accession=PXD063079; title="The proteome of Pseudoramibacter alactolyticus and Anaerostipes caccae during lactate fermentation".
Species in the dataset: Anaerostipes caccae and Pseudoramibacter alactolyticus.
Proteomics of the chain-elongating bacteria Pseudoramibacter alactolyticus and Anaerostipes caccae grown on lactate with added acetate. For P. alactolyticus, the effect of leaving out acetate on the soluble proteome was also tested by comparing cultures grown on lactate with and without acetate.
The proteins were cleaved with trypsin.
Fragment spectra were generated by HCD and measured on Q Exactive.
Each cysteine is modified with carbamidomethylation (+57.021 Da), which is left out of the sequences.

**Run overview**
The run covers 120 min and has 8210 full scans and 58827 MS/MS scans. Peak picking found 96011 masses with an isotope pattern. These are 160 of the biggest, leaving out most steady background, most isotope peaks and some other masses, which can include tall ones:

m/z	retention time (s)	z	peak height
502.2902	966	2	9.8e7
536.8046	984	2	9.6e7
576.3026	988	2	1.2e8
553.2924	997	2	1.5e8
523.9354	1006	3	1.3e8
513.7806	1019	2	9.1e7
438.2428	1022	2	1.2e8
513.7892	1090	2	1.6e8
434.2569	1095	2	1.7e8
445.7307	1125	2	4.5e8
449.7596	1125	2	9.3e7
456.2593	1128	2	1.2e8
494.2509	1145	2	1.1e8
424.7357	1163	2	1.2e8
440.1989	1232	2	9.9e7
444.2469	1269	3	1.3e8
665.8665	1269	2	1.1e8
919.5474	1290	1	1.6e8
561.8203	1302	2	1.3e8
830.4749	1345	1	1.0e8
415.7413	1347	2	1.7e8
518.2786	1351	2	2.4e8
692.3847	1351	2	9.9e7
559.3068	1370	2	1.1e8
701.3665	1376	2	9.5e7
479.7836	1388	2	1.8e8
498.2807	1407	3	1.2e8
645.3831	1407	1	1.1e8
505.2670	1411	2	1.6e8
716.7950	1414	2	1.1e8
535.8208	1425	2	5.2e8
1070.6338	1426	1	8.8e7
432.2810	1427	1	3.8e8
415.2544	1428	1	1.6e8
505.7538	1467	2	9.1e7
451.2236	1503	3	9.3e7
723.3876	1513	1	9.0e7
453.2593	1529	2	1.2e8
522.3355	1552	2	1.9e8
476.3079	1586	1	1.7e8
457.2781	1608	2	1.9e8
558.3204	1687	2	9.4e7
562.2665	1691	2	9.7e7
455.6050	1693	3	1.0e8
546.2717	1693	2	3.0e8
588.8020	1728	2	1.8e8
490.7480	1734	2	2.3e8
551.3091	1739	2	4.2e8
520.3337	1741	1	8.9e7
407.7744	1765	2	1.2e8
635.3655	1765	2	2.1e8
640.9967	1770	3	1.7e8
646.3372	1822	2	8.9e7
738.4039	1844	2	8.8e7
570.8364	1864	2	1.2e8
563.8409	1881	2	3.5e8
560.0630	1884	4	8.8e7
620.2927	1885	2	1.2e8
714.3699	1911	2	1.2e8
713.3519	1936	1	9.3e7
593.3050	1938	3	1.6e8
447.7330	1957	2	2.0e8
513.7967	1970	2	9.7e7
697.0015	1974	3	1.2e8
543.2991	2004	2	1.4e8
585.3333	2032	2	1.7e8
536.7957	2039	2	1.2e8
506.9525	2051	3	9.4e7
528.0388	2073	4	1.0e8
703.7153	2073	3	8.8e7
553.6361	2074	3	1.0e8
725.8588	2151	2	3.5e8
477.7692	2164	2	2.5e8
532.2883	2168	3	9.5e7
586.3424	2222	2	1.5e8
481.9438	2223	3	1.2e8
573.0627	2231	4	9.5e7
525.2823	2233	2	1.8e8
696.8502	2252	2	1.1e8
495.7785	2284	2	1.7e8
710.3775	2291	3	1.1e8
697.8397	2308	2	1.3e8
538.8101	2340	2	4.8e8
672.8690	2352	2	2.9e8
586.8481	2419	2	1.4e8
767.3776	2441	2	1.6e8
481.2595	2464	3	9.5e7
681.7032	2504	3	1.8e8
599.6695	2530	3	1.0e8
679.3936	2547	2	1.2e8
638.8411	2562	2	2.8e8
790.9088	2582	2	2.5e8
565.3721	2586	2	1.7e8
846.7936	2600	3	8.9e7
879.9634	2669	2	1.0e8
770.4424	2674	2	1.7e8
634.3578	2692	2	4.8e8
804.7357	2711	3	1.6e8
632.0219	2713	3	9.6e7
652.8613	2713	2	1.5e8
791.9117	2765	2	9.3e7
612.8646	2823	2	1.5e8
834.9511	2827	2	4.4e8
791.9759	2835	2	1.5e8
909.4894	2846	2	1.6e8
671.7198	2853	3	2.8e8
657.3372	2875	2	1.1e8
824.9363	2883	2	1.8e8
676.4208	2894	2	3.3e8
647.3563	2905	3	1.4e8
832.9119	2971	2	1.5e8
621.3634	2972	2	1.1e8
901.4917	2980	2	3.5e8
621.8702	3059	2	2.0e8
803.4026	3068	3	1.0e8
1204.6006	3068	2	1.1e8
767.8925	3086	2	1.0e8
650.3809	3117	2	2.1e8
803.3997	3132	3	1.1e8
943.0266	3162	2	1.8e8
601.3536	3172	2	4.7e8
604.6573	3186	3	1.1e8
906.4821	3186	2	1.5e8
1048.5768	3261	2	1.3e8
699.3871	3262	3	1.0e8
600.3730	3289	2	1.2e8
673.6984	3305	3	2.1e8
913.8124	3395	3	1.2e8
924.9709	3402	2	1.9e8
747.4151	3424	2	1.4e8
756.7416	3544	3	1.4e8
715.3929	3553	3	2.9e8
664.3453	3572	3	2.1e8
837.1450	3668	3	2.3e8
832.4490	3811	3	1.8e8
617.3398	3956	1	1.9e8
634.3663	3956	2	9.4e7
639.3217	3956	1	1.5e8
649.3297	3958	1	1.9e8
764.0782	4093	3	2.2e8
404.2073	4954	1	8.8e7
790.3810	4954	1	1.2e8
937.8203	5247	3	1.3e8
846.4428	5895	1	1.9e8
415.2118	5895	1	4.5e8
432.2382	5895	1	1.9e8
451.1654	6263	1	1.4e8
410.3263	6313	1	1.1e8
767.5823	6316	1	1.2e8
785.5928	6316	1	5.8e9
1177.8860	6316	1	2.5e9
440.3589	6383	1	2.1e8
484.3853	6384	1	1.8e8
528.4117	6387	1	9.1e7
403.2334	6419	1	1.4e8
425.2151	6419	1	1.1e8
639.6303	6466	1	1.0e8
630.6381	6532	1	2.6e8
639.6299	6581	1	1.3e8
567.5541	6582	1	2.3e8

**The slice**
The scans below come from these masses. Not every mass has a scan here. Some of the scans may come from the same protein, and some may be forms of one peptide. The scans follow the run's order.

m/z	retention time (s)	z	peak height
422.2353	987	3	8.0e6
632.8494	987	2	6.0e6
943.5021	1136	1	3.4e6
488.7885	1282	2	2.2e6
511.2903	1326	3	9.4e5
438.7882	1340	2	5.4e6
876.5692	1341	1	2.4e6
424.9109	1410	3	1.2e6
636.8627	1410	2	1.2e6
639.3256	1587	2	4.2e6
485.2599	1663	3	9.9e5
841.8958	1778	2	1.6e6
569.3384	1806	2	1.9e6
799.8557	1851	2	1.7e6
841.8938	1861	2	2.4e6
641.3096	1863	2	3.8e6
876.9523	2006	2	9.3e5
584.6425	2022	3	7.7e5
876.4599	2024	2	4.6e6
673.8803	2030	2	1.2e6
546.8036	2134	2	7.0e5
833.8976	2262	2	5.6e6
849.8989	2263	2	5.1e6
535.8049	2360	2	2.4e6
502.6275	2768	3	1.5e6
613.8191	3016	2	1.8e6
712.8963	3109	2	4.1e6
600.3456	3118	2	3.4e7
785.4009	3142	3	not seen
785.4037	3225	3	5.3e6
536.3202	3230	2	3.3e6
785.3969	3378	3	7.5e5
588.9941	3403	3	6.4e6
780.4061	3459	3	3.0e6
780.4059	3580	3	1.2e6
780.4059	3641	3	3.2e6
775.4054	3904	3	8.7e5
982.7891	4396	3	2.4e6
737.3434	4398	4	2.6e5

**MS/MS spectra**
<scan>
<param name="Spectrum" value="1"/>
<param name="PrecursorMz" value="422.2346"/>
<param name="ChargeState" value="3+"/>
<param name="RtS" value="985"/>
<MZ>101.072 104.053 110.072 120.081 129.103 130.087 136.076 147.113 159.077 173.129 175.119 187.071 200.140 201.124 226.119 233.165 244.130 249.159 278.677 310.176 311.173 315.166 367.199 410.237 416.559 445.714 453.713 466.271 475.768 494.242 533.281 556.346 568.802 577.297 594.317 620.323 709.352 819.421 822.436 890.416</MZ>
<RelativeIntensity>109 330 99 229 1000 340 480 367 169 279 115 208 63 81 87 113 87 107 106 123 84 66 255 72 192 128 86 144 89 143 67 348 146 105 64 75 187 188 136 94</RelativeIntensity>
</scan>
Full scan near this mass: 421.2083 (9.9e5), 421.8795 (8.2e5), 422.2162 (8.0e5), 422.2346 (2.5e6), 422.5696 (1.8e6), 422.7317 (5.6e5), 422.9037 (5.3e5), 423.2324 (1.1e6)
Ion assignments: y1-H2O (129.103), immonium Y (136.076), y1 (147.113), b5 (556.346), y1-NH3 (130.087), y3 (367.199), int. AD (187.071), p-NH3³⁺ (416.559), y6 (709.352), int. AD-CO (159.077), y10²⁺ (568.802), y4 (466.271), y7 (822.436), y2 (310.176), immonium Q (101.072), b5²⁺ (278.677), y5-NH3 (577.297), y8²⁺ (475.768), int. DK (244.130), y9²⁺ (533.281), b3 (315.166), b2 (200.140)
Sequence: KADKLDQVGYK
Certainty: very strong
Source protein: N5-carboxyaminoimidazole ribonucleotide mutase (purE, B0MGQ1, Anaerostipes caccae)

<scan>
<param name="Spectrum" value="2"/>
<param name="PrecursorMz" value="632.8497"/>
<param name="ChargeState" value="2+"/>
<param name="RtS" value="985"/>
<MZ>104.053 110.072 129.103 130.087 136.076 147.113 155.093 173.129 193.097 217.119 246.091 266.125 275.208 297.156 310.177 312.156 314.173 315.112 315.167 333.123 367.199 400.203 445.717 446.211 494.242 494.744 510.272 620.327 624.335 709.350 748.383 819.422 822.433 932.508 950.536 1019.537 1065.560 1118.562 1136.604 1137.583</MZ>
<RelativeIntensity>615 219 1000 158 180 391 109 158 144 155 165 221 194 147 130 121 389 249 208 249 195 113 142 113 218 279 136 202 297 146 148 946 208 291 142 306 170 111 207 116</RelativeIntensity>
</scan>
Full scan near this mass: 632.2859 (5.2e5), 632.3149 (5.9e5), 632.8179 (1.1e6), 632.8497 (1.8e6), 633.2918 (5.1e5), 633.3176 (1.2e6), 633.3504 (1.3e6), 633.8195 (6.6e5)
The same neutral mass as scan 1, in a different charge state and at about the same time. Shared peaks include scan 1's b3, y1, y2, y3, y6 and y7.
Ion assignments: y1-H2O (129.103), y1 (147.113), p-NH3²⁺ (624.335), y8-H2O (932.508), y7 (822.433), b3 (315.167), y10 (1136.604), y3 (367.199), immonium Y (136.076), y9 (1065.560), y1-NH3 (130.087), b3-H2O (297.156), y6 (709.350), y8 (950.536), y2 (310.177)
Sequence: KADKLDQVGYK
Certainty: very strong
Source protein: N5-carboxyaminoimidazole ribonucleotide mutase (purE, B0MGQ1, Anaerostipes caccae)

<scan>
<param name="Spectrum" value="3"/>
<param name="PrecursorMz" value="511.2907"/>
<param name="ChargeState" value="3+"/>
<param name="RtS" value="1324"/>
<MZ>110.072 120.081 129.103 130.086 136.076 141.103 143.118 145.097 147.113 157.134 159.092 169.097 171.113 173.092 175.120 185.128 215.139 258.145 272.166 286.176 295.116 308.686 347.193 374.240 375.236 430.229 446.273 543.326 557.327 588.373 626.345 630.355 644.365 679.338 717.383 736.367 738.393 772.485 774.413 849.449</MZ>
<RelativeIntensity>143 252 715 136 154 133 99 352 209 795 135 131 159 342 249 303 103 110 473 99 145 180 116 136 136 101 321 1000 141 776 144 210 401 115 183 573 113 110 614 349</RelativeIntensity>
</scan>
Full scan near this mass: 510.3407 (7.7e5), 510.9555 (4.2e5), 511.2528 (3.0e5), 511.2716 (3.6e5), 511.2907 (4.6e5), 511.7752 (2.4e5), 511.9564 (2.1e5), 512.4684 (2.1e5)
Ion assignments: y5 (543.326), y8 (774.413), y5²⁺ (272.166), b6 (644.365), y4 (446.273), y1 (175.120), y6 (630.355), y7 (717.383), b6-H2O (626.345), y3 (375.236), b2-H2O (169.097), int. IGS (258.145), b4 (430.229)
Sequence: VSKDTLIGSSPAVTR via the M+1 peak
Certainty: very strong
Source protein: HPr kinase/phosphorylase (hprK, B0MAR1, Anaerostipes caccae)

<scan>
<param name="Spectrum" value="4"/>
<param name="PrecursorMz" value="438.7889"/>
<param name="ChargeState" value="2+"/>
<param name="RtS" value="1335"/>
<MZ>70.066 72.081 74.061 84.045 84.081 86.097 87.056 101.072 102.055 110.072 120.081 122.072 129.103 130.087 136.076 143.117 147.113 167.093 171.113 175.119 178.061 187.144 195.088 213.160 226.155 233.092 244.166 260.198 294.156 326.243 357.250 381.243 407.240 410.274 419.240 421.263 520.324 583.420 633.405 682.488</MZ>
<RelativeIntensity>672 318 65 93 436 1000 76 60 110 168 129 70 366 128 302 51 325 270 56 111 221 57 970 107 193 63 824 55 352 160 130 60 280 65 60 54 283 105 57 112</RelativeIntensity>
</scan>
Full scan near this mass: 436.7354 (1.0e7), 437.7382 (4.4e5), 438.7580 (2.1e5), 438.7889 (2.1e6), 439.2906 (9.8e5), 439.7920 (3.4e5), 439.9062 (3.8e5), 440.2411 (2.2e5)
Ion assignments: immonium L/I (86.097), b2 (195.088), y2 (244.166), immonium P (70.066), immonium K-NH3 (84.081), y1-H2O (129.103), b3 (294.156), y1 (147.113), immonium V (72.081), b5 (520.324), b4 (407.240), a2 (167.093), y2-H2O (226.155), immonium H (110.072), int. VLI (326.243), y3 (357.250), y1-NH3 (130.087), y6 (682.488), int. VL (213.160), y5 (583.420), y7²⁺ (410.274), b6 (633.405)
Sequence: GHVLILPK
Certainty: very strong
Source protein: Histidine triad domain protein (ANACAC_03075, B0MHW3, Anaerostipes caccae)

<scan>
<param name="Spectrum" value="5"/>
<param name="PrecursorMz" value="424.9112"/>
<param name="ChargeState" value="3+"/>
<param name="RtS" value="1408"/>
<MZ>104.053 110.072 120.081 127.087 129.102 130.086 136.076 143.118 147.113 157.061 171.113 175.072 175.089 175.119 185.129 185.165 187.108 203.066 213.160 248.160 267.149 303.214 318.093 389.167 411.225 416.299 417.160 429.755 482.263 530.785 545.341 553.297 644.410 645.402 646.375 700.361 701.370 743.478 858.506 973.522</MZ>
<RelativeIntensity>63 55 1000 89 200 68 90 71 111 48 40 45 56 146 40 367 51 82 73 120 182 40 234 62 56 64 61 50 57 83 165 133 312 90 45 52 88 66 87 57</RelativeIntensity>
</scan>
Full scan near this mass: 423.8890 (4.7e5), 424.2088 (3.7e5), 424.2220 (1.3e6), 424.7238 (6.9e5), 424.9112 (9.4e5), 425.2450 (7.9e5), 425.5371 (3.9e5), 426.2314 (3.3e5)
Ion assignments: a2 (185.165), y5 (644.410), int. SDD (318.093), y4 (545.341), y1 (175.119), y7 (858.506), y9²⁺ (530.785), b2 (213.160), y6 (743.478), y3 (416.299), int. VSDD (417.160), y8 (973.522), y7²⁺ (429.755), y2 (303.214)
Sequence: LVSDDVVEIKR
Certainty: very strong
Source protein: HPr kinase/phosphorylase (hprK, B0MAR1, Anaerostipes caccae)

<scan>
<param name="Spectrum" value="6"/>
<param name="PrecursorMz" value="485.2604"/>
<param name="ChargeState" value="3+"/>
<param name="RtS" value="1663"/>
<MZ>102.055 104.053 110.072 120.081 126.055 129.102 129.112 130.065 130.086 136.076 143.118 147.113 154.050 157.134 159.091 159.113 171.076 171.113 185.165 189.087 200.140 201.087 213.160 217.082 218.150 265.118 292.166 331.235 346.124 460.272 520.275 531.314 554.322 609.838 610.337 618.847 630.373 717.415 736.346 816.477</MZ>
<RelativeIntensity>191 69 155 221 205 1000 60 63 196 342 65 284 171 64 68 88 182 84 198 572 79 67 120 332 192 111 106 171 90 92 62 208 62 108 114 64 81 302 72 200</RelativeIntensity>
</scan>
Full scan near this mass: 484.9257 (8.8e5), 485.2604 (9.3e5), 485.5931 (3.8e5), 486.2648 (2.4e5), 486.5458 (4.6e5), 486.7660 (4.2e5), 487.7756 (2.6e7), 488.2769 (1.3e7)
Ion assignments: y1-H2O (129.102), a2 (189.087), immonium Y (136.076), b2 (217.082), y7 (717.415), y1 (147.113), y5 (531.314), y8 (816.477), y1-NH3 (130.086), y2 (218.150), immonium E (102.055), y3 (331.235), y11-NH3²⁺ (610.337), y11-H2O²⁺ (609.838), int. YK (292.166), y4 (460.272), b3 (346.124), int. VA (171.113), y6 (630.373), y2-H2O (200.140), b6 (736.346), int. AE (201.087), int. VA-CO (143.118), y11²⁺ (618.847), y10²⁺ (554.322), int. EYKV (520.275)
Sequence: SEEYKVSVAELAK via the M+1 peak
Certainty: very strong
Source protein: HPr kinase/phosphorylase (hprK, B0MAR1, Anaerostipes caccae)

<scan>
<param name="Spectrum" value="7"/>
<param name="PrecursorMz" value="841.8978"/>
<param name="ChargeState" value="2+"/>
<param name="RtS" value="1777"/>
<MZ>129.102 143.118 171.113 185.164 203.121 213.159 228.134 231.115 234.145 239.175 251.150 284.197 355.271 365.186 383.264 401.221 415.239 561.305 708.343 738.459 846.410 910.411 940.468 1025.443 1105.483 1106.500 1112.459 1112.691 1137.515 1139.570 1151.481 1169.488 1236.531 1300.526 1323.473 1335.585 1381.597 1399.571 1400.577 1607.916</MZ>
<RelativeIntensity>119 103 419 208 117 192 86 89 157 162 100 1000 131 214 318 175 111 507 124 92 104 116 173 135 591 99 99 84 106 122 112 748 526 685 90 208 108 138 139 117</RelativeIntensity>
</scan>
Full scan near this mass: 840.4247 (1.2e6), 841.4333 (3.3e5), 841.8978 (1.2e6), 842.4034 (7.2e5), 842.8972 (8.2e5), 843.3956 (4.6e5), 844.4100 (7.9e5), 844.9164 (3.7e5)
Ion assignments: b3 (284.197), y11 (1169.488), y12 (1300.526), y11-CH4SO (1105.483), y12-CH4SO (1236.531), y5 (561.305), b2 (171.113), b4 (383.264), y3 (365.186), int. IV-CO (185.164), y13-CH4SO (1335.585), int. IV (213.159), int. IVMG (401.221), y2 (234.145), y13 13C (1400.577), y13 (1399.571), y9 (1025.443), a4 (355.271), y6 (708.343), y1-H2O (129.102), int. VM-CO (203.121), y8 (910.411), y11-H2O (1151.481), int. AIVM (415.239), y13-H2O (1381.597), y8-CH4SO (846.410), a2 (143.118), y10 (1112.459), int. VM (231.115)
Sequence: VAIVMGSDSDM(+15.99)PVMSK
Certainty: very strong
Source protein: N5-carboxyaminoimidazole ribonucleotide mutase (purE, B0MGQ1, Anaerostipes caccae)

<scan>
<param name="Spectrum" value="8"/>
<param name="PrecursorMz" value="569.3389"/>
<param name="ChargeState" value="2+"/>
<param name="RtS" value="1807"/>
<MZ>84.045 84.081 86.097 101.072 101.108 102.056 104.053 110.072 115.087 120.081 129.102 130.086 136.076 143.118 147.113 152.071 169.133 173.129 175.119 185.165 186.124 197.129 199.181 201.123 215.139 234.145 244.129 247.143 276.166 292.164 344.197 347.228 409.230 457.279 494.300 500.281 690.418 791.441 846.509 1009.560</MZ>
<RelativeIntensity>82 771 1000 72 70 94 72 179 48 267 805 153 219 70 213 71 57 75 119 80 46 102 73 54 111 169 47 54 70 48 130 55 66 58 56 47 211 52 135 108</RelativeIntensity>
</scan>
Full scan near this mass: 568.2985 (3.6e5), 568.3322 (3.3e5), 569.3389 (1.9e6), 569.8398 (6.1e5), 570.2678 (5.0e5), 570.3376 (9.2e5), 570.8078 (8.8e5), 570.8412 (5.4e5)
Ion assignments: immonium L/I (86.097), y1-H2O (129.102), immonium K-NH3 (84.081), immonium F (120.081), immonium Y (136.076), y1 (147.113), y6 (690.418), y2 (234.145), y1-NH3 (130.086), y8 (846.509), int. PVF (344.197), y9 (1009.560), int. VP (197.129), int. IS-CO (173.129), a1 (101.108), int. PVFI (457.279), int. VP-CO (169.133), y4 (494.300), y3 (347.228), int. IS (201.123), int. VF (247.143), b7 (791.441), b2 (292.164)
Sequence: KYGVPVFISK
Certainty: very strong
Source protein: HPr kinase/phosphorylase (hprK, B0MAR1, Anaerostipes caccae)

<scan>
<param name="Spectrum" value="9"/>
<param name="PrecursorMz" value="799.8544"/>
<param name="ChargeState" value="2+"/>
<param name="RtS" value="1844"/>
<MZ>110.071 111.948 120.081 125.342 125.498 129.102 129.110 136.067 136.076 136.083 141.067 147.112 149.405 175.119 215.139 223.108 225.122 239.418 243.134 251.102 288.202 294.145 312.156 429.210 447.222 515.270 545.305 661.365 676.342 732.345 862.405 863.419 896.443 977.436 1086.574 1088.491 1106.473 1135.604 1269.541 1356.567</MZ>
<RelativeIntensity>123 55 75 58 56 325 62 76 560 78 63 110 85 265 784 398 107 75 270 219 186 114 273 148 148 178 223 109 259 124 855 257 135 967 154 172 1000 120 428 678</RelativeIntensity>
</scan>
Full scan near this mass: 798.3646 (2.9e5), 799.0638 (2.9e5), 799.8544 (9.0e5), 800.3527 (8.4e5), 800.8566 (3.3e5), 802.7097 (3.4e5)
Ion assignments: y9 (1106.473), y8 (977.436), y7 (862.405), a2 (215.139), y11 (1356.567), immonium Y (136.076), y10 (1269.541), int. SY-CO (223.108), b3-H2O (312.156), b2 (243.134), y1 (175.119), y5 (676.342), y4 (545.305), int. SY (251.102), y2 (288.202), b2-H2O (225.122)
Sequence: ELSYEDGEMEQLR
Certainty: very strong
Source protein: Histidine triad domain protein (ANACAC_03075, B0MHW3, Anaerostipes caccae)

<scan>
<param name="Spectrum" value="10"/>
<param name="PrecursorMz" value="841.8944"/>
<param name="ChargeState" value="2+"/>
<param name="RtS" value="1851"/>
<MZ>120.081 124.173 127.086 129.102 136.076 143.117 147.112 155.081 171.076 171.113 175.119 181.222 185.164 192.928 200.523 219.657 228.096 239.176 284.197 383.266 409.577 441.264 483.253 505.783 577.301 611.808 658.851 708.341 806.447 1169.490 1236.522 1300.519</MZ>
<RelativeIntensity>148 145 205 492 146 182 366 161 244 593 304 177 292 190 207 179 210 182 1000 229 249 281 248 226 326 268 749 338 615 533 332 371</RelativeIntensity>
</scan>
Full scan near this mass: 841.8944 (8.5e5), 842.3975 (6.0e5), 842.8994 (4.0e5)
The same precursor as scan 7. A modification may sit on another residue here, which would move the fragments between the two sites. Recurring here: scan 7's b2, b3, b4, y6, y11 and y12.
Ion assignments: b3 (284.197), b2 (171.113), y11 (1169.490), y1-H2O (129.102), y12 (1300.519), y1 (147.112), y6 (708.341), y12-CH4SO (1236.522), y5 (577.301), b4 (383.266), a2 (143.117)
Sequence: VAIVMGSDSDMPVM(+15.99)SK
Certainty: strong
Source protein: N5-carboxyaminoimidazole ribonucleotide mutase (purE, B0MGQ1, Anaerostipes caccae)

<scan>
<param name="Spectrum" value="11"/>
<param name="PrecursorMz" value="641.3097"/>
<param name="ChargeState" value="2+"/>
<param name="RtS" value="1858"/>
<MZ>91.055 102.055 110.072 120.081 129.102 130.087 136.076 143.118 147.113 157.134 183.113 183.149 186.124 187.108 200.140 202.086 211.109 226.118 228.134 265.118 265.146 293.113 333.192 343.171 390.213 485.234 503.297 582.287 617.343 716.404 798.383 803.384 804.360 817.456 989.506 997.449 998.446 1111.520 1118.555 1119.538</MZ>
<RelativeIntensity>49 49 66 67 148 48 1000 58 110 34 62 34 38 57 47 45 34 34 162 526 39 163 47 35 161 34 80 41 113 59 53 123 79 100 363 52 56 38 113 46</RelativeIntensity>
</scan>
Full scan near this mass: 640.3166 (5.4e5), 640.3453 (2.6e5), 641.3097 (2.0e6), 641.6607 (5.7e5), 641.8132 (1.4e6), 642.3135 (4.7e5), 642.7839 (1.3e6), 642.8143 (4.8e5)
Ion assignments: immonium Y (136.076), a2 (265.118), y9 (989.506), b2 (293.113), int. NI (228.134), y3 (390.213), y1-H2O (129.102), y10 (1118.555), y5 (617.343), y1 (147.113), y7 (817.456), y4 (503.297), y6 (716.404), immonium E (102.055), y1-NH3 (130.087), int. NI-CO (200.140), y2 (333.192)
Sequence: YEGDTVNIGWK
Certainty: very strong
Source protein: Histidine triad domain protein (ANACAC_03075, B0MHW3, Anaerostipes caccae)

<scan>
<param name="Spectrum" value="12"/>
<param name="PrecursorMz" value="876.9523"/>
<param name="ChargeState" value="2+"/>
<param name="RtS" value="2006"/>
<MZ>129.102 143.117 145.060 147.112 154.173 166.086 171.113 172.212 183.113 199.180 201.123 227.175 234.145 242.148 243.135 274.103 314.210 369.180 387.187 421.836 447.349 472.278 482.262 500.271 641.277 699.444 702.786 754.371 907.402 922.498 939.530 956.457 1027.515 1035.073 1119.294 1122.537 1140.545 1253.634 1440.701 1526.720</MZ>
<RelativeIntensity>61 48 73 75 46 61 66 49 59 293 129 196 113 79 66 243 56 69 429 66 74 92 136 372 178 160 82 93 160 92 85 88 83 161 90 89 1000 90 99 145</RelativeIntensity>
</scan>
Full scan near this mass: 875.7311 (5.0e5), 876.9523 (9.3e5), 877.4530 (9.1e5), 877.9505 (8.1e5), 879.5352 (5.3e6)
Ion assignments: y10 (1140.545), int. ISGE (387.187), b5 (500.271), a2 (199.180), int. SGE (274.103), b2 (227.175), y5 (641.277), y14 (1526.720), b5-H2O (482.262), int. IS (201.123), y2 (234.145), y6 (754.371), a5 (472.278), y11 (1253.634), y10-H2O (1122.537), y8 (956.457), y1 (147.112), int. SG (145.060), int. EI (243.135), y1-H2O (129.102), int. IS-H2O (183.113), b3 (314.210)
Sequence: IISGEIPSTTIYEN(+0.98)SK
Certainty: strong
Source protein: Histidine triad domain protein (ANACAC_03075, B0MHW3, Anaerostipes caccae)

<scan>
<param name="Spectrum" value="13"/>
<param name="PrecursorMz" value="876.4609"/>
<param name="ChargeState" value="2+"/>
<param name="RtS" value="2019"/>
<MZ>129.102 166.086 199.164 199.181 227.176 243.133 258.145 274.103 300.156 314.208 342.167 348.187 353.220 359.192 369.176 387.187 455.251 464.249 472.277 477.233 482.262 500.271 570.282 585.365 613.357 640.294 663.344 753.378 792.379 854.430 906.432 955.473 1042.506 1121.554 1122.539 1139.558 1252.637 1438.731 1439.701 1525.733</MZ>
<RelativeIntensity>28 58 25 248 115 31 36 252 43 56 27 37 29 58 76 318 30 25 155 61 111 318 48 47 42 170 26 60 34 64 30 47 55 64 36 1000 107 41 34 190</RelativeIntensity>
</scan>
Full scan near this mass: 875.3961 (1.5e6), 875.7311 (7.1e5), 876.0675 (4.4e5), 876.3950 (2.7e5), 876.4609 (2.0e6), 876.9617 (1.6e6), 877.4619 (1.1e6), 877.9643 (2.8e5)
Against scan 12, this peptide measures about 0.98 Da lighter. The peaks in common include that scan's b2, b3 and b5. Shifted by that mass: that scan's y5 to 640.294, y6 to 753.378, y8 to 955.473, y10 to 1139.558, y11 to 1252.637.
Ion assignments: y10 (1139.558), b5 (500.271), int. ISGE (387.187), int. SGE (274.103), a2 (199.181), y14 (1525.733), y5 (640.294), a5 (472.277), b2 (227.176), b5-H2O (482.262), y11 (1252.637), y10-H2O (1121.554), y7 (854.430), y4 (477.233), y6 (753.378), b3 (314.208), y9 (1042.506), y10²⁺ (570.282), a6 (585.365), y8 (955.473), int. GEI (300.156), b6 (613.357), y3 (348.187), y10-NH3 (1122.539), int. ISG (258.145), int. EI (243.133), b4-H2O (353.220), y1-H2O (129.102)
Sequence: IISGEIPSTTIYENSK
Certainty: very strong
Source protein: Histidine triad domain protein (ANACAC_03075, B0MHW3, Anaerostipes caccae)

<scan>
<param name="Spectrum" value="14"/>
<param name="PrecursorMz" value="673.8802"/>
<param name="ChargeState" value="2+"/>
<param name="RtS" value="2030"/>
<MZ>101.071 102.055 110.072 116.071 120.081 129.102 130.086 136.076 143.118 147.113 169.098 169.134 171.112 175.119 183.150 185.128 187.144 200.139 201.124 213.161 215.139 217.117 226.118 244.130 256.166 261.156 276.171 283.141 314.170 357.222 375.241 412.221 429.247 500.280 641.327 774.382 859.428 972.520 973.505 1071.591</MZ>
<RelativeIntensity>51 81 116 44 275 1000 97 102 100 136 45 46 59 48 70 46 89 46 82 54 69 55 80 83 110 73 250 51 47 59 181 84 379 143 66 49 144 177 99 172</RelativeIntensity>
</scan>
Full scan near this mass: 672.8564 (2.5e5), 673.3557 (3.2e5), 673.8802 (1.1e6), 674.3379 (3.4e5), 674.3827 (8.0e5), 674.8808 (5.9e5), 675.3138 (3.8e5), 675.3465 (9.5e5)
Ion assignments: y1-H2O (129.102), y4 (429.247), immonium F (120.081), b2 (276.171), b3 (375.241), y9 (972.520), y10 (1071.591), y8 (859.428), y5 (500.280), y1 (147.113), y1-NH3 (130.086), y4-NH3 (412.221), y2-NH3 (244.130), y2 (261.156), int. VI (213.161), int. PAN (283.141), int. IA (185.128), int. AP (169.098)
Sequence: FKVIMDIAPANK
Certainty: very strong
Source protein: Histidine triad domain protein (ANACAC_03075, B0MHW3, Anaerostipes caccae)

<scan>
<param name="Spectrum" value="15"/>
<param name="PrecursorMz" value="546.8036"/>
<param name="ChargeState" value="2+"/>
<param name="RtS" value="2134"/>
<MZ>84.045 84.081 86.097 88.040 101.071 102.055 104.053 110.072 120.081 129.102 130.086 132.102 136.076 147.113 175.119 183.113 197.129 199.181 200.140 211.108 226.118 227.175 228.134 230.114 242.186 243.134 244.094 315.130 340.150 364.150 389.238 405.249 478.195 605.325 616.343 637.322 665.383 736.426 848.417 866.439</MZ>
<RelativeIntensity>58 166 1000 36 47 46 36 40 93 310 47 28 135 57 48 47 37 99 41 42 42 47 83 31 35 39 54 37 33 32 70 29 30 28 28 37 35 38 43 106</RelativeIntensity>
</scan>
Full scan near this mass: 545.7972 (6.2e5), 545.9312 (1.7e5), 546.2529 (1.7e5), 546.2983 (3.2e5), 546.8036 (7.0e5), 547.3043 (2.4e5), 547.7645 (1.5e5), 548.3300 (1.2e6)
Ion assignments: immonium L/I (86.097), immonium K-NH3 (84.081), immonium Y (136.076), b2 (228.134), y3 (389.238), immonium E-H2O (84.045), int. NE (244.094), immonium E (102.055), b2-NH3 (211.108), a2 (200.140), y2-H2O (243.134), y6 (736.426), int. NEA (315.130), int. LK (242.186), y5 (665.383), b3-NH3 (340.150), int. EAY (364.150), int. NEAY (478.195), int. YLK (405.249), y1 (132.102)
Sequence: INEAYLKEL
Certainty: moderate
Source protein: Argininosuccinate lyase (argH, B0MCF2, Anaerostipes caccae), if the peptide is right

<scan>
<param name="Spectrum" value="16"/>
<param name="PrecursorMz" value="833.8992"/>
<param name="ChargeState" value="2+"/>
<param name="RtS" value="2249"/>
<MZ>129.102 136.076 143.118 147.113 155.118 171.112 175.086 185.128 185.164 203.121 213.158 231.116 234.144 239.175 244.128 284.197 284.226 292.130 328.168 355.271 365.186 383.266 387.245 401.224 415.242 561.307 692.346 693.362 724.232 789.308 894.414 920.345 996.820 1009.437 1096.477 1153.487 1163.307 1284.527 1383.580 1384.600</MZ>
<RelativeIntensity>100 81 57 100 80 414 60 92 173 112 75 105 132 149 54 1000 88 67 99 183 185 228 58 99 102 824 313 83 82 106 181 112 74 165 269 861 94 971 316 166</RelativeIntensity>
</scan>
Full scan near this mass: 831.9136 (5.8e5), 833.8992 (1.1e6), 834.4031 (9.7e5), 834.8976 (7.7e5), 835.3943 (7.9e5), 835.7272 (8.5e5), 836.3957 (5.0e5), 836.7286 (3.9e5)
Against scan 10, the neutral mass is about 15.99 Da lighter. Shared peaks include that scan's b2, b3, b4 and y1. Moved by the same mass: scan 10's y5 to 561.307, y6 to 692.346, y11 to 1153.487, y12 to 1284.527.
Ion assignments: b3 (284.197), y12 (1284.527), y11 (1153.487), y5 (561.307), b2 (171.112), y13 (1383.580), y6 (692.346), y10 (1096.477), b4 (383.266), y3 (365.186), a4 (355.271), y8 (894.414), int. IV-CO (185.164), y9 (1009.437), y2 (234.144), int. VM-CO (203.121), int. VM (231.116), y1-H2O (129.102), y1 (147.113), int. IVMG (401.224), int. MPV (328.168), int. AI (185.128), int. IV (213.158), a2 (143.118)
Sequence: VAIVMGSDSDMPVMSK
Certainty: very strong
Source protein: N5-carboxyaminoimidazole ribonucleotide mutase (purE, B0MGQ1, Anaerostipes caccae)

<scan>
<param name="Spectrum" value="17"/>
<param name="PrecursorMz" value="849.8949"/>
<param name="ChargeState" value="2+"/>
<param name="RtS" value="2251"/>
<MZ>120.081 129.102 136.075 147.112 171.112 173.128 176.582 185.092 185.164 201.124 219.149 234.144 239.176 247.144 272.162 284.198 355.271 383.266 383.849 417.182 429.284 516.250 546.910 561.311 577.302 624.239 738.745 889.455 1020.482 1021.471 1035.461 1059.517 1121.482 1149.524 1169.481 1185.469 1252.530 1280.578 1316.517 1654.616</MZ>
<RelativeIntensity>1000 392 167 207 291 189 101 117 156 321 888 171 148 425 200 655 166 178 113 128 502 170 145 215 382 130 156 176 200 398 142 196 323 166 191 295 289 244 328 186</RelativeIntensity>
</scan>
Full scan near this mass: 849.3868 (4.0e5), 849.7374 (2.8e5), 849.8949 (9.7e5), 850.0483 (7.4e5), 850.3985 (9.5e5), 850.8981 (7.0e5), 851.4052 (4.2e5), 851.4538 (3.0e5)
Compared with scan 7, the neutral mass is about 15.99 Da heavier. Shared peaks include that scan's b2, b3, b4, y2 and y11. Moved by the same mass: scan 7's y5 to 577.302, y12 to 1316.517.
Ion assignments: b3 (284.198), y1-H2O (129.102), y5 (577.302), y12 (1316.517), b2 (171.112), y1 (147.112), y11 (1169.481), b4 (383.266), y2 (234.144), a4 (355.271)
Sequence: VAIVM(+15.99)GSDSDMPVM(+15.99)SK
Certainty: weak
Other contenders: VAIVMGSDSDM(+15.99)PVM(+15.99)SK (very weak); VAIVM(+15.99)GSDSDM(+15.99)PVMSK (very weak)
The peaks do not settle the modification site.
Source protein: N5-carboxyaminoimidazole ribonucleotide mutase (purE, B0MGQ1, Anaerostipes caccae)

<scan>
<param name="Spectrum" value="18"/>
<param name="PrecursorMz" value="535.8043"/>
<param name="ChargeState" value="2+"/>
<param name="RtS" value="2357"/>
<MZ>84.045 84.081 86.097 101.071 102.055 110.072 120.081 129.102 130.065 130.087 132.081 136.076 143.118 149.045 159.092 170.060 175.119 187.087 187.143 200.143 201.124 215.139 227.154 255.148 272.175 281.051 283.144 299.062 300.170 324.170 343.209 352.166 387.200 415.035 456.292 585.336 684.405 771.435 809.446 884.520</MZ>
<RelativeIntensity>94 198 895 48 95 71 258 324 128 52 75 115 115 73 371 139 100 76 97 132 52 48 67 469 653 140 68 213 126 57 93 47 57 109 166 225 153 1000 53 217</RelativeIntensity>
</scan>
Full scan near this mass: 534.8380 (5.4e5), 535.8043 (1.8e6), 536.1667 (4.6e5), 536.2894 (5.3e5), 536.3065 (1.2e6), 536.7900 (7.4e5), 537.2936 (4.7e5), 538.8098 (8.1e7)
Ion assignments: y7 (771.435), immonium L/I (86.097), y2 (272.175), y2-NH3 (255.148), immonium W (159.092), y5 (585.336), y8 (884.520), y4 (456.292), y6 (684.405), b2 (300.170), y1 (175.119), immonium E (102.055), immonium E-H2O (84.045), y3 (343.209), b3 (387.200), int. LS (201.124)
Sequence: WLSVELAPR
Certainty: very strong
Source protein: HPr kinase/phosphorylase (hprK, B0MAR1, Anaerostipes caccae)

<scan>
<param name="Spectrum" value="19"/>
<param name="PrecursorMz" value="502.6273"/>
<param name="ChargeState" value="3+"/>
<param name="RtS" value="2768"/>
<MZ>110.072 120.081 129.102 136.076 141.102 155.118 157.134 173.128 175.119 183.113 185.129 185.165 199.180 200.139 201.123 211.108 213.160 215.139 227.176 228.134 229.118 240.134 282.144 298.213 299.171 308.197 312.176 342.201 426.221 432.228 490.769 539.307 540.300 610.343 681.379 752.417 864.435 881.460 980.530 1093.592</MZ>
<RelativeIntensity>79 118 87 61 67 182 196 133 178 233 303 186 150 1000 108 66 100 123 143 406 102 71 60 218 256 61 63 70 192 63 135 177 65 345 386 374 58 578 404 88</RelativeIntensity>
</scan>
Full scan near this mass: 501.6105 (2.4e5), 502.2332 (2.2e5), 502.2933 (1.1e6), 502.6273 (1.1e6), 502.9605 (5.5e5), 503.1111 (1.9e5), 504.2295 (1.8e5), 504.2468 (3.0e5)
Ion assignments: a2 (200.139), y8 (881.460), b2 (228.134), y9 (980.530), y6 (681.379), y7 (752.417), y5 (610.343), int. LA (185.129), b3 (299.171), int. LAI (298.213), int. LA-CO (157.134), y3 (426.221), int. IV-CO (185.165), y1 (175.119), y4 (539.307), int. II-CO (199.180), int. II (227.176), y9²⁺ (490.769), int. VE-CO (201.123), int. VE (229.118), int. IV (213.160), immonium H (110.072), int. IVE (342.201), b2-NH3 (211.108), y8-H2O²⁺ (432.228), y2 (312.176), b3-NH3 (282.144), y8-NH3 (864.435)
Sequence: NLAIIVEAAAINHR via the M+1 peak
Certainty: very strong
Source protein: HPr kinase/phosphorylase (hprK, B0MAR1, Anaerostipes caccae)

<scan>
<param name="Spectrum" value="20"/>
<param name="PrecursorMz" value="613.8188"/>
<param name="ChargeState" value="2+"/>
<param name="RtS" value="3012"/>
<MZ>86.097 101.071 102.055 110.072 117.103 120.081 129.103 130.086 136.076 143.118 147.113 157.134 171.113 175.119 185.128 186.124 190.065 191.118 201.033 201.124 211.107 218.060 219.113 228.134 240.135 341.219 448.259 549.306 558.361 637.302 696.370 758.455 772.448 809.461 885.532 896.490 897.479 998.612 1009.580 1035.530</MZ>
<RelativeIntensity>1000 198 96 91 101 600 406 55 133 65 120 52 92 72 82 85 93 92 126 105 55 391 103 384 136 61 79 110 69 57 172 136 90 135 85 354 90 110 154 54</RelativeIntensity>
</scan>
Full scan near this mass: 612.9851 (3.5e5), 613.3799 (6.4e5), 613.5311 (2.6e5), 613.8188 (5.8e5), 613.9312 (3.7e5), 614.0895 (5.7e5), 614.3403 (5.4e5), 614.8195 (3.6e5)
Ion assignments: immonium L/I (86.097), immonium F (120.081), y1-H2O (129.103), b2 (218.060), y8 (896.490), y6 (696.370), y9 (1009.580), y7 (809.461), y1 (147.113), y5 (549.306), int. LS (201.124), a2 (190.065), y4 (448.259), y1-NH3 (130.086)
Sequence: GCLSLFTGMIK
Certainty: very strong
Source protein: Argininosuccinate lyase (argH, B0MCF2, Anaerostipes caccae)

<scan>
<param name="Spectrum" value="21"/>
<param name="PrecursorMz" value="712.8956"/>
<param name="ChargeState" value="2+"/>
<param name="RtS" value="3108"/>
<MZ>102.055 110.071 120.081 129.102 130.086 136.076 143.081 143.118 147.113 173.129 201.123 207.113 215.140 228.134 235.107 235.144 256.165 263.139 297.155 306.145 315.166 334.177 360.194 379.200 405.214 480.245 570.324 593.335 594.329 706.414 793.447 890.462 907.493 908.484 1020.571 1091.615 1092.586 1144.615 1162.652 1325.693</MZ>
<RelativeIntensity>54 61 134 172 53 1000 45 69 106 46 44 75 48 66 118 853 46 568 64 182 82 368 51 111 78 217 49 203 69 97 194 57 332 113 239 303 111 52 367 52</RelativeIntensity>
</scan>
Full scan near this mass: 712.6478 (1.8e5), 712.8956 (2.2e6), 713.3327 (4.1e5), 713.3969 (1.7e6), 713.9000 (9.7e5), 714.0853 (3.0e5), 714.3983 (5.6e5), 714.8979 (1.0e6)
Ion assignments: immonium Y (136.076), a2 (235.144), b2 (263.139), b3 (334.177), y11 (1162.652), y8 (907.493), y10 (1091.615), y9 (1020.571), y4 (480.245), y5 (593.335), y7 (793.447), int. YAA (306.145), y1-H2O (129.102), int. YA (235.107), y3 (379.200), y1 (147.113), y6 (706.414), int. LNS (315.166), b4 (405.214), int. YA-CO (207.113), int. LN (228.134), int. LNS-H2O (297.155), y8-NH3 (890.462), y1-NH3 (130.086), int. LT (215.140), int. SI-CO (173.129), int. AAL (256.165), int. AA (143.081), int. SI (201.123)
Sequence: VYAALNSILTTMK
Certainty: very strong
Source protein: Argininosuccinate lyase (argH, B0MCF2, Anaerostipes caccae)

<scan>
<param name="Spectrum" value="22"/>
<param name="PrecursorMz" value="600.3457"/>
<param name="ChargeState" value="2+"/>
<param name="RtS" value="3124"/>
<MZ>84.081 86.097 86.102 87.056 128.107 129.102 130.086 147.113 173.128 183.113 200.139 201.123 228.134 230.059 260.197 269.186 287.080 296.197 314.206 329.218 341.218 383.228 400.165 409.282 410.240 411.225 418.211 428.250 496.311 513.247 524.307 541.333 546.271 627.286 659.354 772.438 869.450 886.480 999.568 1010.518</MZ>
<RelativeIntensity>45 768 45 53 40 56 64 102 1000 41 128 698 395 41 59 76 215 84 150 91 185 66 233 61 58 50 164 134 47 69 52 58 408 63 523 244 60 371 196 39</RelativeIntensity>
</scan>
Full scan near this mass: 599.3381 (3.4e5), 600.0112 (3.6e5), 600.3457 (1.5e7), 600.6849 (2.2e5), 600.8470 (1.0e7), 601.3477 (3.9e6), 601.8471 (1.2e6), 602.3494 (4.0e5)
Ion assignments: a2 (173.128), immonium L/I (86.097), b2 (201.123), y7 (886.480), y8 (999.568), b3 (314.206), y1 (147.113), b3-H2O (296.197), y1-NH3 (130.086), y7-NH3 (869.450), y1-H2O (129.102), immonium K-NH3 (84.081), b2-H2O (183.113)
Sequence: TVIMIAHRMK
Certainty: very weak
Source protein: ABC transporter, ATP-binding protein (HMP0721_1426, E6MHE1, Pseudoramibacter alactolyticus), if the peptide is right

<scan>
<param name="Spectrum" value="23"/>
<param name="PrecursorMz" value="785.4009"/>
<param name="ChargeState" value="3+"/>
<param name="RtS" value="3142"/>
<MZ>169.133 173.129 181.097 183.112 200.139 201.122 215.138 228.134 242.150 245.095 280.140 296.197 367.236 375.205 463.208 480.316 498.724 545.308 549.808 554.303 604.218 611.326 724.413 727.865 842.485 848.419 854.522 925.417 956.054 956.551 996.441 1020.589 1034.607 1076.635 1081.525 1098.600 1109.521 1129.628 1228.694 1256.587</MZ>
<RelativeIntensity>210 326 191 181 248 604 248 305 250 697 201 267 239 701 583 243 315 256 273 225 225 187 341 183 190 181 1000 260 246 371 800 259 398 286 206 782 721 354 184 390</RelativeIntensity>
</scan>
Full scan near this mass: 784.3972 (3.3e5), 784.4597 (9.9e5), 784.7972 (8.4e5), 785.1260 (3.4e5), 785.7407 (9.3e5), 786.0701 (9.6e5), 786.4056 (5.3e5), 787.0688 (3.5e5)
Ion assignments: y8 (854.522), b10 (996.441), y10 (1098.600), b11 (1109.521), y3 (375.205), int. PM(+15.99) (245.095), b9²⁺ (463.208), y10-CH4SO (1034.607), b12 (1256.587), b10²⁺ (498.724), y10²⁺ (549.808), b9 (925.417), y5 (545.308), int. PVIGI (480.316), int. PVIG (367.236), int. PGM(+15.99)CAA (604.218), int. PM(+15.99)PVI (554.303), a11 (1081.525), b3 (280.140), int. PM(+15.99)PVIG (611.326)
Sequence: AAHLPGM(+15.99)CAALFPM(+15.99)PVIGIPMK
Certainty: strong
Source protein: N5-carboxyaminoimidazole ribonucleotide mutase (purE, B0MGQ1, Anaerostipes caccae)

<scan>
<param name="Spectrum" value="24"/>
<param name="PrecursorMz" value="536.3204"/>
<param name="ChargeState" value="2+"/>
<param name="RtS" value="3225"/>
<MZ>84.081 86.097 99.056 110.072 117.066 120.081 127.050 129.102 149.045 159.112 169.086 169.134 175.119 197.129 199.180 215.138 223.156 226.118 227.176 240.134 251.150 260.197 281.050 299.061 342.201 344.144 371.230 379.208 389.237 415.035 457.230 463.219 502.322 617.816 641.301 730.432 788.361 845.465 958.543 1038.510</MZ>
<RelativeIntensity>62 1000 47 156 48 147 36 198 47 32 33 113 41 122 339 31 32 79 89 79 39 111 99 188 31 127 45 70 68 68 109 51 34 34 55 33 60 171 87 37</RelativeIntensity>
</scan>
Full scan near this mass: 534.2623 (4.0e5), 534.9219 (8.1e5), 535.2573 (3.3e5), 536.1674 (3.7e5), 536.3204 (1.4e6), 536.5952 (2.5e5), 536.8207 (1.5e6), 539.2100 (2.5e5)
Ion assignments: immonium L/I (86.097), a2 (199.180), y7 (845.465), int. LDD (344.144), y2 (260.197), b4 (457.230), b2 (227.176), y8 (958.543), y3 (389.237), immonium K-NH3 (84.081), y3-H2O (371.230), y4 (502.322), y6 (730.432), b3 (342.201)
Sequence: ILDDILEKL
Certainty: very strong
Source protein: Oxidoreductase (ANACAC_00377, B0MA04, Anaerostipes caccae)

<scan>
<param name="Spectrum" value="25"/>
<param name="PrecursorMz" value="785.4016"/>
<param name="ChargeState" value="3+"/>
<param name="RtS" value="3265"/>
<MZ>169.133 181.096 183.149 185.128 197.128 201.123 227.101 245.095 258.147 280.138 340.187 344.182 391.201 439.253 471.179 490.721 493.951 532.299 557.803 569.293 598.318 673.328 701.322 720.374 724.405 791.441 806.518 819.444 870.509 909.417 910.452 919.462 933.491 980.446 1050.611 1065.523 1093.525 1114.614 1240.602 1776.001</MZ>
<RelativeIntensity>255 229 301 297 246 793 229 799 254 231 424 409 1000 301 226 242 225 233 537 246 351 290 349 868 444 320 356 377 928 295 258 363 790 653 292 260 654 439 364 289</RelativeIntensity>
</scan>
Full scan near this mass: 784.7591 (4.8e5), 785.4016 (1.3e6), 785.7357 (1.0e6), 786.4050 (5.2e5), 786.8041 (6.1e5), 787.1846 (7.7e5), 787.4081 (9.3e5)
Ion assignments: y3 (391.201), y8 (870.509), b11 (1093.525), b10 (980.446), y10²⁺ (557.803), y10 (1114.614), b12 (1240.602), y8-CH4SO (806.518), b9 (909.417), b10²⁺ (490.721), b3 (280.138)
Sequence: AAHLPGMCAALFPM(+15.99)PVIGIPM(+15.99)K
Certainty: strong
Source protein: N5-carboxyaminoimidazole ribonucleotide mutase (purE, B0MGQ1, Anaerostipes caccae)

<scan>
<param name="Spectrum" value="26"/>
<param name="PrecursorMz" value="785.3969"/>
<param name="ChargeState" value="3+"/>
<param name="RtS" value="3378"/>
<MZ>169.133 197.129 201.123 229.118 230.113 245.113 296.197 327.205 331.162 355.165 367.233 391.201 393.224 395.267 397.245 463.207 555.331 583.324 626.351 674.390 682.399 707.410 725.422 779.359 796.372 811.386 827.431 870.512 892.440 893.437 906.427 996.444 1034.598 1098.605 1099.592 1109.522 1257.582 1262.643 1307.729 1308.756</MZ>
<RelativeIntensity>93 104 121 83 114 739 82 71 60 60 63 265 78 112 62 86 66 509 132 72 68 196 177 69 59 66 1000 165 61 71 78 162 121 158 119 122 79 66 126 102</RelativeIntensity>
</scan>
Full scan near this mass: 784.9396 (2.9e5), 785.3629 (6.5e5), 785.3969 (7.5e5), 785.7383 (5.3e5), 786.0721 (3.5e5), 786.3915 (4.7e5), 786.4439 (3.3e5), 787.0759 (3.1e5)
Same precursor as scan 23, but 4 min later. A modification may sit on another residue here, which would move the fragments between the two sites. Shared peaks include scan 23's b9²⁺, b10, b11 and y10.
Ion assignments: y3 (391.201), y8 (870.512), b10 (996.444), y10 (1098.605), b11 (1109.522), b9²⁺ (463.207), b4 (393.224), y6 (674.390), y3-CH4SO (327.205)
Sequence: AAHLPGM(+15.99)CAALFPMPVIGIPM(+15.99)K
Certainty: strong
Source protein: N5-carboxyaminoimidazole ribonucleotide mutase (purE, B0MGQ1, Anaerostipes caccae)

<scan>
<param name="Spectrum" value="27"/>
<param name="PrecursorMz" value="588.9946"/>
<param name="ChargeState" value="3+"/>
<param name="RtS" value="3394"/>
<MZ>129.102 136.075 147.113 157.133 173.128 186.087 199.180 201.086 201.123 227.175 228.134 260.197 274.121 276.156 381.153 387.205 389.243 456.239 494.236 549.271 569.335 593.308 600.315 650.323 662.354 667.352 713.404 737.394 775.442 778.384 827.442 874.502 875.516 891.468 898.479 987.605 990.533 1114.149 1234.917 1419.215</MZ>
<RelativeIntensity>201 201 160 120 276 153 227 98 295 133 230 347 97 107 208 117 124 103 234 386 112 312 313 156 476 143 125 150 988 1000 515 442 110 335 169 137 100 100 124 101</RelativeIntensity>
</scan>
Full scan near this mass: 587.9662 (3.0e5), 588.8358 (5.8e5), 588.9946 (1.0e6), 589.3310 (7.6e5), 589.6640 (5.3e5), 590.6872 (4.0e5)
Ion assignments: b8 (778.384), y6 (775.442), y5 (662.354), y7 (874.502), y4 (549.271), b9 (891.468), b6 (593.308), b5 (494.236), int. LL-CO (199.180), b4 (381.153), y1-H2O (129.102), y1 (147.113), b7 (650.323), int. GQ (186.087), int. LL (227.175), y3 (389.243), int. LLC (387.205), y2 (276.156), b10 (990.533), int. LC (274.121)
Sequence: DAHGIVGQLVLLCIEK
Certainty: very strong
Source protein: Argininosuccinate lyase (argH, B0MCF2, Anaerostipes caccae)

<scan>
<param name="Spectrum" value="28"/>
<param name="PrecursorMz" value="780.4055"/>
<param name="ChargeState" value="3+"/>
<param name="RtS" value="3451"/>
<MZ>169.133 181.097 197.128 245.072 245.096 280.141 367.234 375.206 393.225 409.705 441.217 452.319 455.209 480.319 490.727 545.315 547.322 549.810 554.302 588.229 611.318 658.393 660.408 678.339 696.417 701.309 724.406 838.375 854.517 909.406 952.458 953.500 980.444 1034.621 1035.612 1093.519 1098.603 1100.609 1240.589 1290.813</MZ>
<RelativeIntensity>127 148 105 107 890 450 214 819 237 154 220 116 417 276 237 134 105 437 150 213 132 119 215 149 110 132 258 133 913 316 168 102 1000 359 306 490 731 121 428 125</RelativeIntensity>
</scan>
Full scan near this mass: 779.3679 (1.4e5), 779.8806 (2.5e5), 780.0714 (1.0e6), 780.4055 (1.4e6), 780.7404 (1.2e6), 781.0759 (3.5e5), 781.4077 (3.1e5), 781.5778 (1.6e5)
Ion assignments: b10 (980.444), y8 (854.517), int. PM(+15.99) (245.096), y3 (375.206), y10 (1098.603), b11 (1093.519), b3 (280.141), y10²⁺ (549.810), b12 (1240.589), b9²⁺ (455.209), b9 (909.406), int. PVIGI (480.319), b4 (393.225), b10²⁺ (490.727), int. PM(+15.99)PV (441.217), int. PVIG (367.234), int. PGMCAA (588.229), int. PM(+15.99)PVI (554.302), b7 (678.339), y5 (545.315), b8 (838.375), int. PM(+15.99)PVIG (611.318), int. PV-CO (169.133), y6 (658.393), int. PV (197.128)
Sequence: AAHLPGMCAALFPM(+15.99)PVIGIPMK via the M+1 peak
Certainty: strong
Other contenders: AAHLPGMCAALFP(+15.99)MPVIGIPMK via the M+1 peak (very weak)
The peaks do not settle the modification site.
Source protein: N5-carboxyaminoimidazole ribonucleotide mutase (purE, B0MGQ1, Anaerostipes caccae)

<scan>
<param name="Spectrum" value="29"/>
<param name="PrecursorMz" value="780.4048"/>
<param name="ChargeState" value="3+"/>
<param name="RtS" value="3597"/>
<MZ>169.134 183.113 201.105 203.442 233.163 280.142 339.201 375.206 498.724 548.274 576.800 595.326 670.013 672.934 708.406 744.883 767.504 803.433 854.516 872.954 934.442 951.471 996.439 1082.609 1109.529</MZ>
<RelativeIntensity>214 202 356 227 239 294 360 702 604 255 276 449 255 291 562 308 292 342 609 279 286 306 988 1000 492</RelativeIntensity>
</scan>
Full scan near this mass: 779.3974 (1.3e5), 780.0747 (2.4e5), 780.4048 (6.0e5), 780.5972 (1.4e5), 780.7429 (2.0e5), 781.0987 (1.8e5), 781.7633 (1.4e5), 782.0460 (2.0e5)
Ion assignments: y10 (1082.609), b10 (996.439), y3 (375.206), y8 (854.516), b10²⁺ (498.724), b11 (1109.529), int. PMPVIG (595.326), b3 (280.142)
Sequence: AAHLP(+15.99)GMCAALFPMPVIGIPMK via the M+1 peak
Certainty: weak
Other contenders: AAHLPGM(+15.99)CAALFPMPVIGIPMK via the M+1 peak (very weak)
The peaks do not settle the modification site.
Source protein: N5-carboxyaminoimidazole ribonucleotide mutase (purE, B0MGQ1, Anaerostipes caccae)

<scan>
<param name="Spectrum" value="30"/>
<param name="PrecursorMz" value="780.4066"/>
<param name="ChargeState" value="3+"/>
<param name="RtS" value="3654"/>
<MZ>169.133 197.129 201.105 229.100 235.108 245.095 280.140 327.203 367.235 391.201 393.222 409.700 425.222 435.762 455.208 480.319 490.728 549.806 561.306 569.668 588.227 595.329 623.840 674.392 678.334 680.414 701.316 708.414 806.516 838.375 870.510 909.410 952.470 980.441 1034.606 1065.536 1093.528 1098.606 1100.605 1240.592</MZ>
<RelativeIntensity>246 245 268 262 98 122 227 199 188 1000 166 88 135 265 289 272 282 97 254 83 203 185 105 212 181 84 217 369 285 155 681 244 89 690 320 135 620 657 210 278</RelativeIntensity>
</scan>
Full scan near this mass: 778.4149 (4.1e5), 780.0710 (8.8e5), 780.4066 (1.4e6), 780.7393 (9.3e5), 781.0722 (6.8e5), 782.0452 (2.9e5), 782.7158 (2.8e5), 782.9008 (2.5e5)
Ion assignments: y3 (391.201), b10 (980.441), y8 (870.510), y10 (1098.606), b11 (1093.528), y10-CH4SO (1034.606), b9²⁺ (455.208), y8-CH4SO (806.516), b10²⁺ (490.728), b12 (1240.592), int. PVIGI (480.319), int. PM-CO (201.105), y8²⁺ (435.762), int. PM (229.100), y5 (561.306), int. PV-CO (169.133), int. PV (197.129), b9 (909.410), b3 (280.140), y6 (674.392), int. PGMCAA (588.227), y3-CH4SO (327.203), int. PVIG (367.235), int. PMPVIG (595.329), b7 (678.334), b4 (393.222), b8 (838.375), int. PMPV (425.222), a11 (1065.536), int. PM(+15.99) (245.095), y10²⁺ (549.806)
Sequence: AAHLPGMCAALFPMPVIGIPM(+15.99)K via the M+1 peak
Certainty: strong
Other contenders: AAHLPGMCAALFPMPVIGIP(+15.99)MK via the M+1 peak (very weak)
The peaks do not settle the modification site.
Source protein: N5-carboxyaminoimidazole ribonucleotide mutase (purE, B0MGQ1, Anaerostipes caccae)

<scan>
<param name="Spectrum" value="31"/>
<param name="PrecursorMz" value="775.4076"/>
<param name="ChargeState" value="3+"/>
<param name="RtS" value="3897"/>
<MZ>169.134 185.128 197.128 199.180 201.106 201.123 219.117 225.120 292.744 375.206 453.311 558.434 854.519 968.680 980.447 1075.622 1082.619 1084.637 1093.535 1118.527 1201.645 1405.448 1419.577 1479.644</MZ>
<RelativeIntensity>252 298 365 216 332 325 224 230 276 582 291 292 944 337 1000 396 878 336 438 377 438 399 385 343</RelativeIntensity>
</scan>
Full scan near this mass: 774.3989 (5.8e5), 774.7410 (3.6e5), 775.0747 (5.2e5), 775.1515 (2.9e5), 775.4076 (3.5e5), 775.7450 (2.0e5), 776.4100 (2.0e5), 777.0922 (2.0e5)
Ion assignments: b10 (980.447), y8 (854.519), y10 (1082.619), y3 (375.206), b11 (1093.535)
Sequence: AAHLPGMCAALFPMPVIGIPMK via the M+2 peak
Certainty: weak
Source protein: N5-carboxyaminoimidazole ribonucleotide mutase (purE, B0MGQ1, Anaerostipes caccae), if the peptide is right

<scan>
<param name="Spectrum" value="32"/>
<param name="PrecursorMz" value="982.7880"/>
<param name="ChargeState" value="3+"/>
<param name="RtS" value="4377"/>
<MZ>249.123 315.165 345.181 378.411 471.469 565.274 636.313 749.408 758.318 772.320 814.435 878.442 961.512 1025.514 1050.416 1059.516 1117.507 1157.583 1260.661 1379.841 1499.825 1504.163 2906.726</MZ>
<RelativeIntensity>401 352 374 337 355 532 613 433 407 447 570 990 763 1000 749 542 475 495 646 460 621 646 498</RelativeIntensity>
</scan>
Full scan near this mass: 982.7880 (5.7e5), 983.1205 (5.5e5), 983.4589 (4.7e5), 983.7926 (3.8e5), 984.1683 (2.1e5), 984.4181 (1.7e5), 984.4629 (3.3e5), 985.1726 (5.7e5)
Ion assignments: y9 (1025.514), y8 (878.442), y9-CH4SO (961.512), b8 (1050.416), y12-CH4SO (1260.661), y6 (636.313), y5 (565.274), b6 (772.320), y7 (749.408)
Sequence: EHYDNIYDIDTATAGELFELAAM(+15.99)TAR
Certainty: strong
Source protein: Histidine triad domain protein (ANACAC_03075, B0MHW3, Anaerostipes caccae)

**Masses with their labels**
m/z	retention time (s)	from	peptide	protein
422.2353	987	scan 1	KADKLDQVGYK	purE
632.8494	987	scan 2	KADKLDQVGYK	purE
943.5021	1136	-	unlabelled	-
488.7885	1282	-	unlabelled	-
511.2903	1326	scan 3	VSKDTLIGSSPAVTR via the M+1 peak	hprK
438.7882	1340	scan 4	GHVLILPK	Histidine triad domain protein (B0MHW3)
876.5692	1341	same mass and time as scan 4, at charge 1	GHVLILPK	Histidine triad domain protein (B0MHW3)
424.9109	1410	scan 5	LVSDDVVEIKR	hprK
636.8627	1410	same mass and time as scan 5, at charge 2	LVSDDVVEIKR	hprK
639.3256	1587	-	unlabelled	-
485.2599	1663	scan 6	SEEYKVSVAELAK via the M+1 peak	hprK
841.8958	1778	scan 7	VAIVMGSDSDM(+15.99)PVMSK	purE
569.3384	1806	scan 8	KYGVPVFISK	hprK
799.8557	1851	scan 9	ELSYEDGEMEQLR	Histidine triad domain protein (B0MHW3)
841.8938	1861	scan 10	VAIVMGSDSDMPVM(+15.99)SK	purE
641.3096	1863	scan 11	YEGDTVNIGWK	Histidine triad domain protein (B0MHW3)
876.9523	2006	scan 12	IISGEIPSTTIYEN(+0.98)SK	Histidine triad domain protein (B0MHW3)
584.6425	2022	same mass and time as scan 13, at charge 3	IISGEIPSTTIYENSK	Histidine triad domain protein (B0MHW3)
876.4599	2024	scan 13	IISGEIPSTTIYENSK	Histidine triad domain protein (B0MHW3)
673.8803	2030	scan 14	FKVIMDIAPANK	Histidine triad domain protein (B0MHW3)
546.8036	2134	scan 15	INEAYLKEL (uncertain)	argH, if the peptide is right
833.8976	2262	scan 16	VAIVMGSDSDMPVMSK	purE
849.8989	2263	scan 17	VAIVM(+15.99)GSDSDMPVM(+15.99)SK (site uncertain)	purE
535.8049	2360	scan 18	WLSVELAPR	hprK
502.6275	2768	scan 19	NLAIIVEAAAINHR via the M+1 peak	hprK
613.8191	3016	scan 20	GCLSLFTGMIK	argH
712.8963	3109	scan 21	VYAALNSILTTMK	argH
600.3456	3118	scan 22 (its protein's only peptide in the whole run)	TVIMIAHRMK (only a guess)	ABC transporter, ATP-binding protein (E6MHE1), if the peptide is right (rests on one peptide)
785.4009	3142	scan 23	AAHLPGM(+15.99)CAALFPM(+15.99)PVIGIPMK	purE
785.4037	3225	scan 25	AAHLPGMCAALFPM(+15.99)PVIGIPM(+15.99)K	purE
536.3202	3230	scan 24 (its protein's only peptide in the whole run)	ILDDILEKL	Oxidoreductase (B0MA04) (rests on one peptide)
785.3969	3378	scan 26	AAHLPGM(+15.99)CAALFPMPVIGIPM(+15.99)K	purE
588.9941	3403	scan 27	DAHGIVGQLVLLCIEK	argH
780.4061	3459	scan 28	AAHLPGMCAALFPM(+15.99)PVIGIPMK via the M+1 peak (site uncertain)	purE
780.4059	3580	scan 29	AAHLP(+15.99)GMCAALFPMPVIGIPMK via the M+1 peak (site uncertain)	purE
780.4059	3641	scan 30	AAHLPGMCAALFPMPVIGIPM(+15.99)K via the M+1 peak (site uncertain)	purE
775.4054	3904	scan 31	AAHLPGMCAALFPMPVIGIPMK via the M+2 peak (uncertain)	purE, if the peptide is right
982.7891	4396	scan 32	EHYDNIYDIDTATAGELFELAAM(+15.99)TAR	Histidine triad domain protein (B0MHW3)
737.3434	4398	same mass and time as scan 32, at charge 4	EHYDNIYDIDTATAGELFELAAM(+15.99)TAR	Histidine triad domain protein (B0MHW3)

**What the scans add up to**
- Scans 1, 2, 7, 10, 16, 17, 23, 25, 26, 28, 29 and 30: 3 peptides of N5-carboxyaminoimidazole ribonucleotide mutase (purE, B0MGQ1, Anaerostipes caccae). These scans cover residues 21-36, 84-105 and 171-181 of its 184 residues. Scan 31 may belong here too.
- Scans 3, 5, 6, 8, 18 and 19: 6 peptides of HPr kinase/phosphorylase (hprK, B0MAR1, Anaerostipes caccae). These scans cover residues 2-14, 110-119, 132-140, 179-204 and 276-289 of its 311 residues.
- Scans 4, 9, 11, 12, 13, 14 and 32: 6 peptides of Histidine triad domain protein (ANACAC_03075, B0MHW3, Anaerostipes caccae). These scans cover residues 14-75 and 111-134 of its 141 residues.
- Scans 20, 21 and 27: 3 peptides of Argininosuccinate lyase (argH, B0MCF2, Anaerostipes caccae). These scans cover residues 299-311, 337-347 and 383-398 of its 459 residues. Scan 15 may belong here too.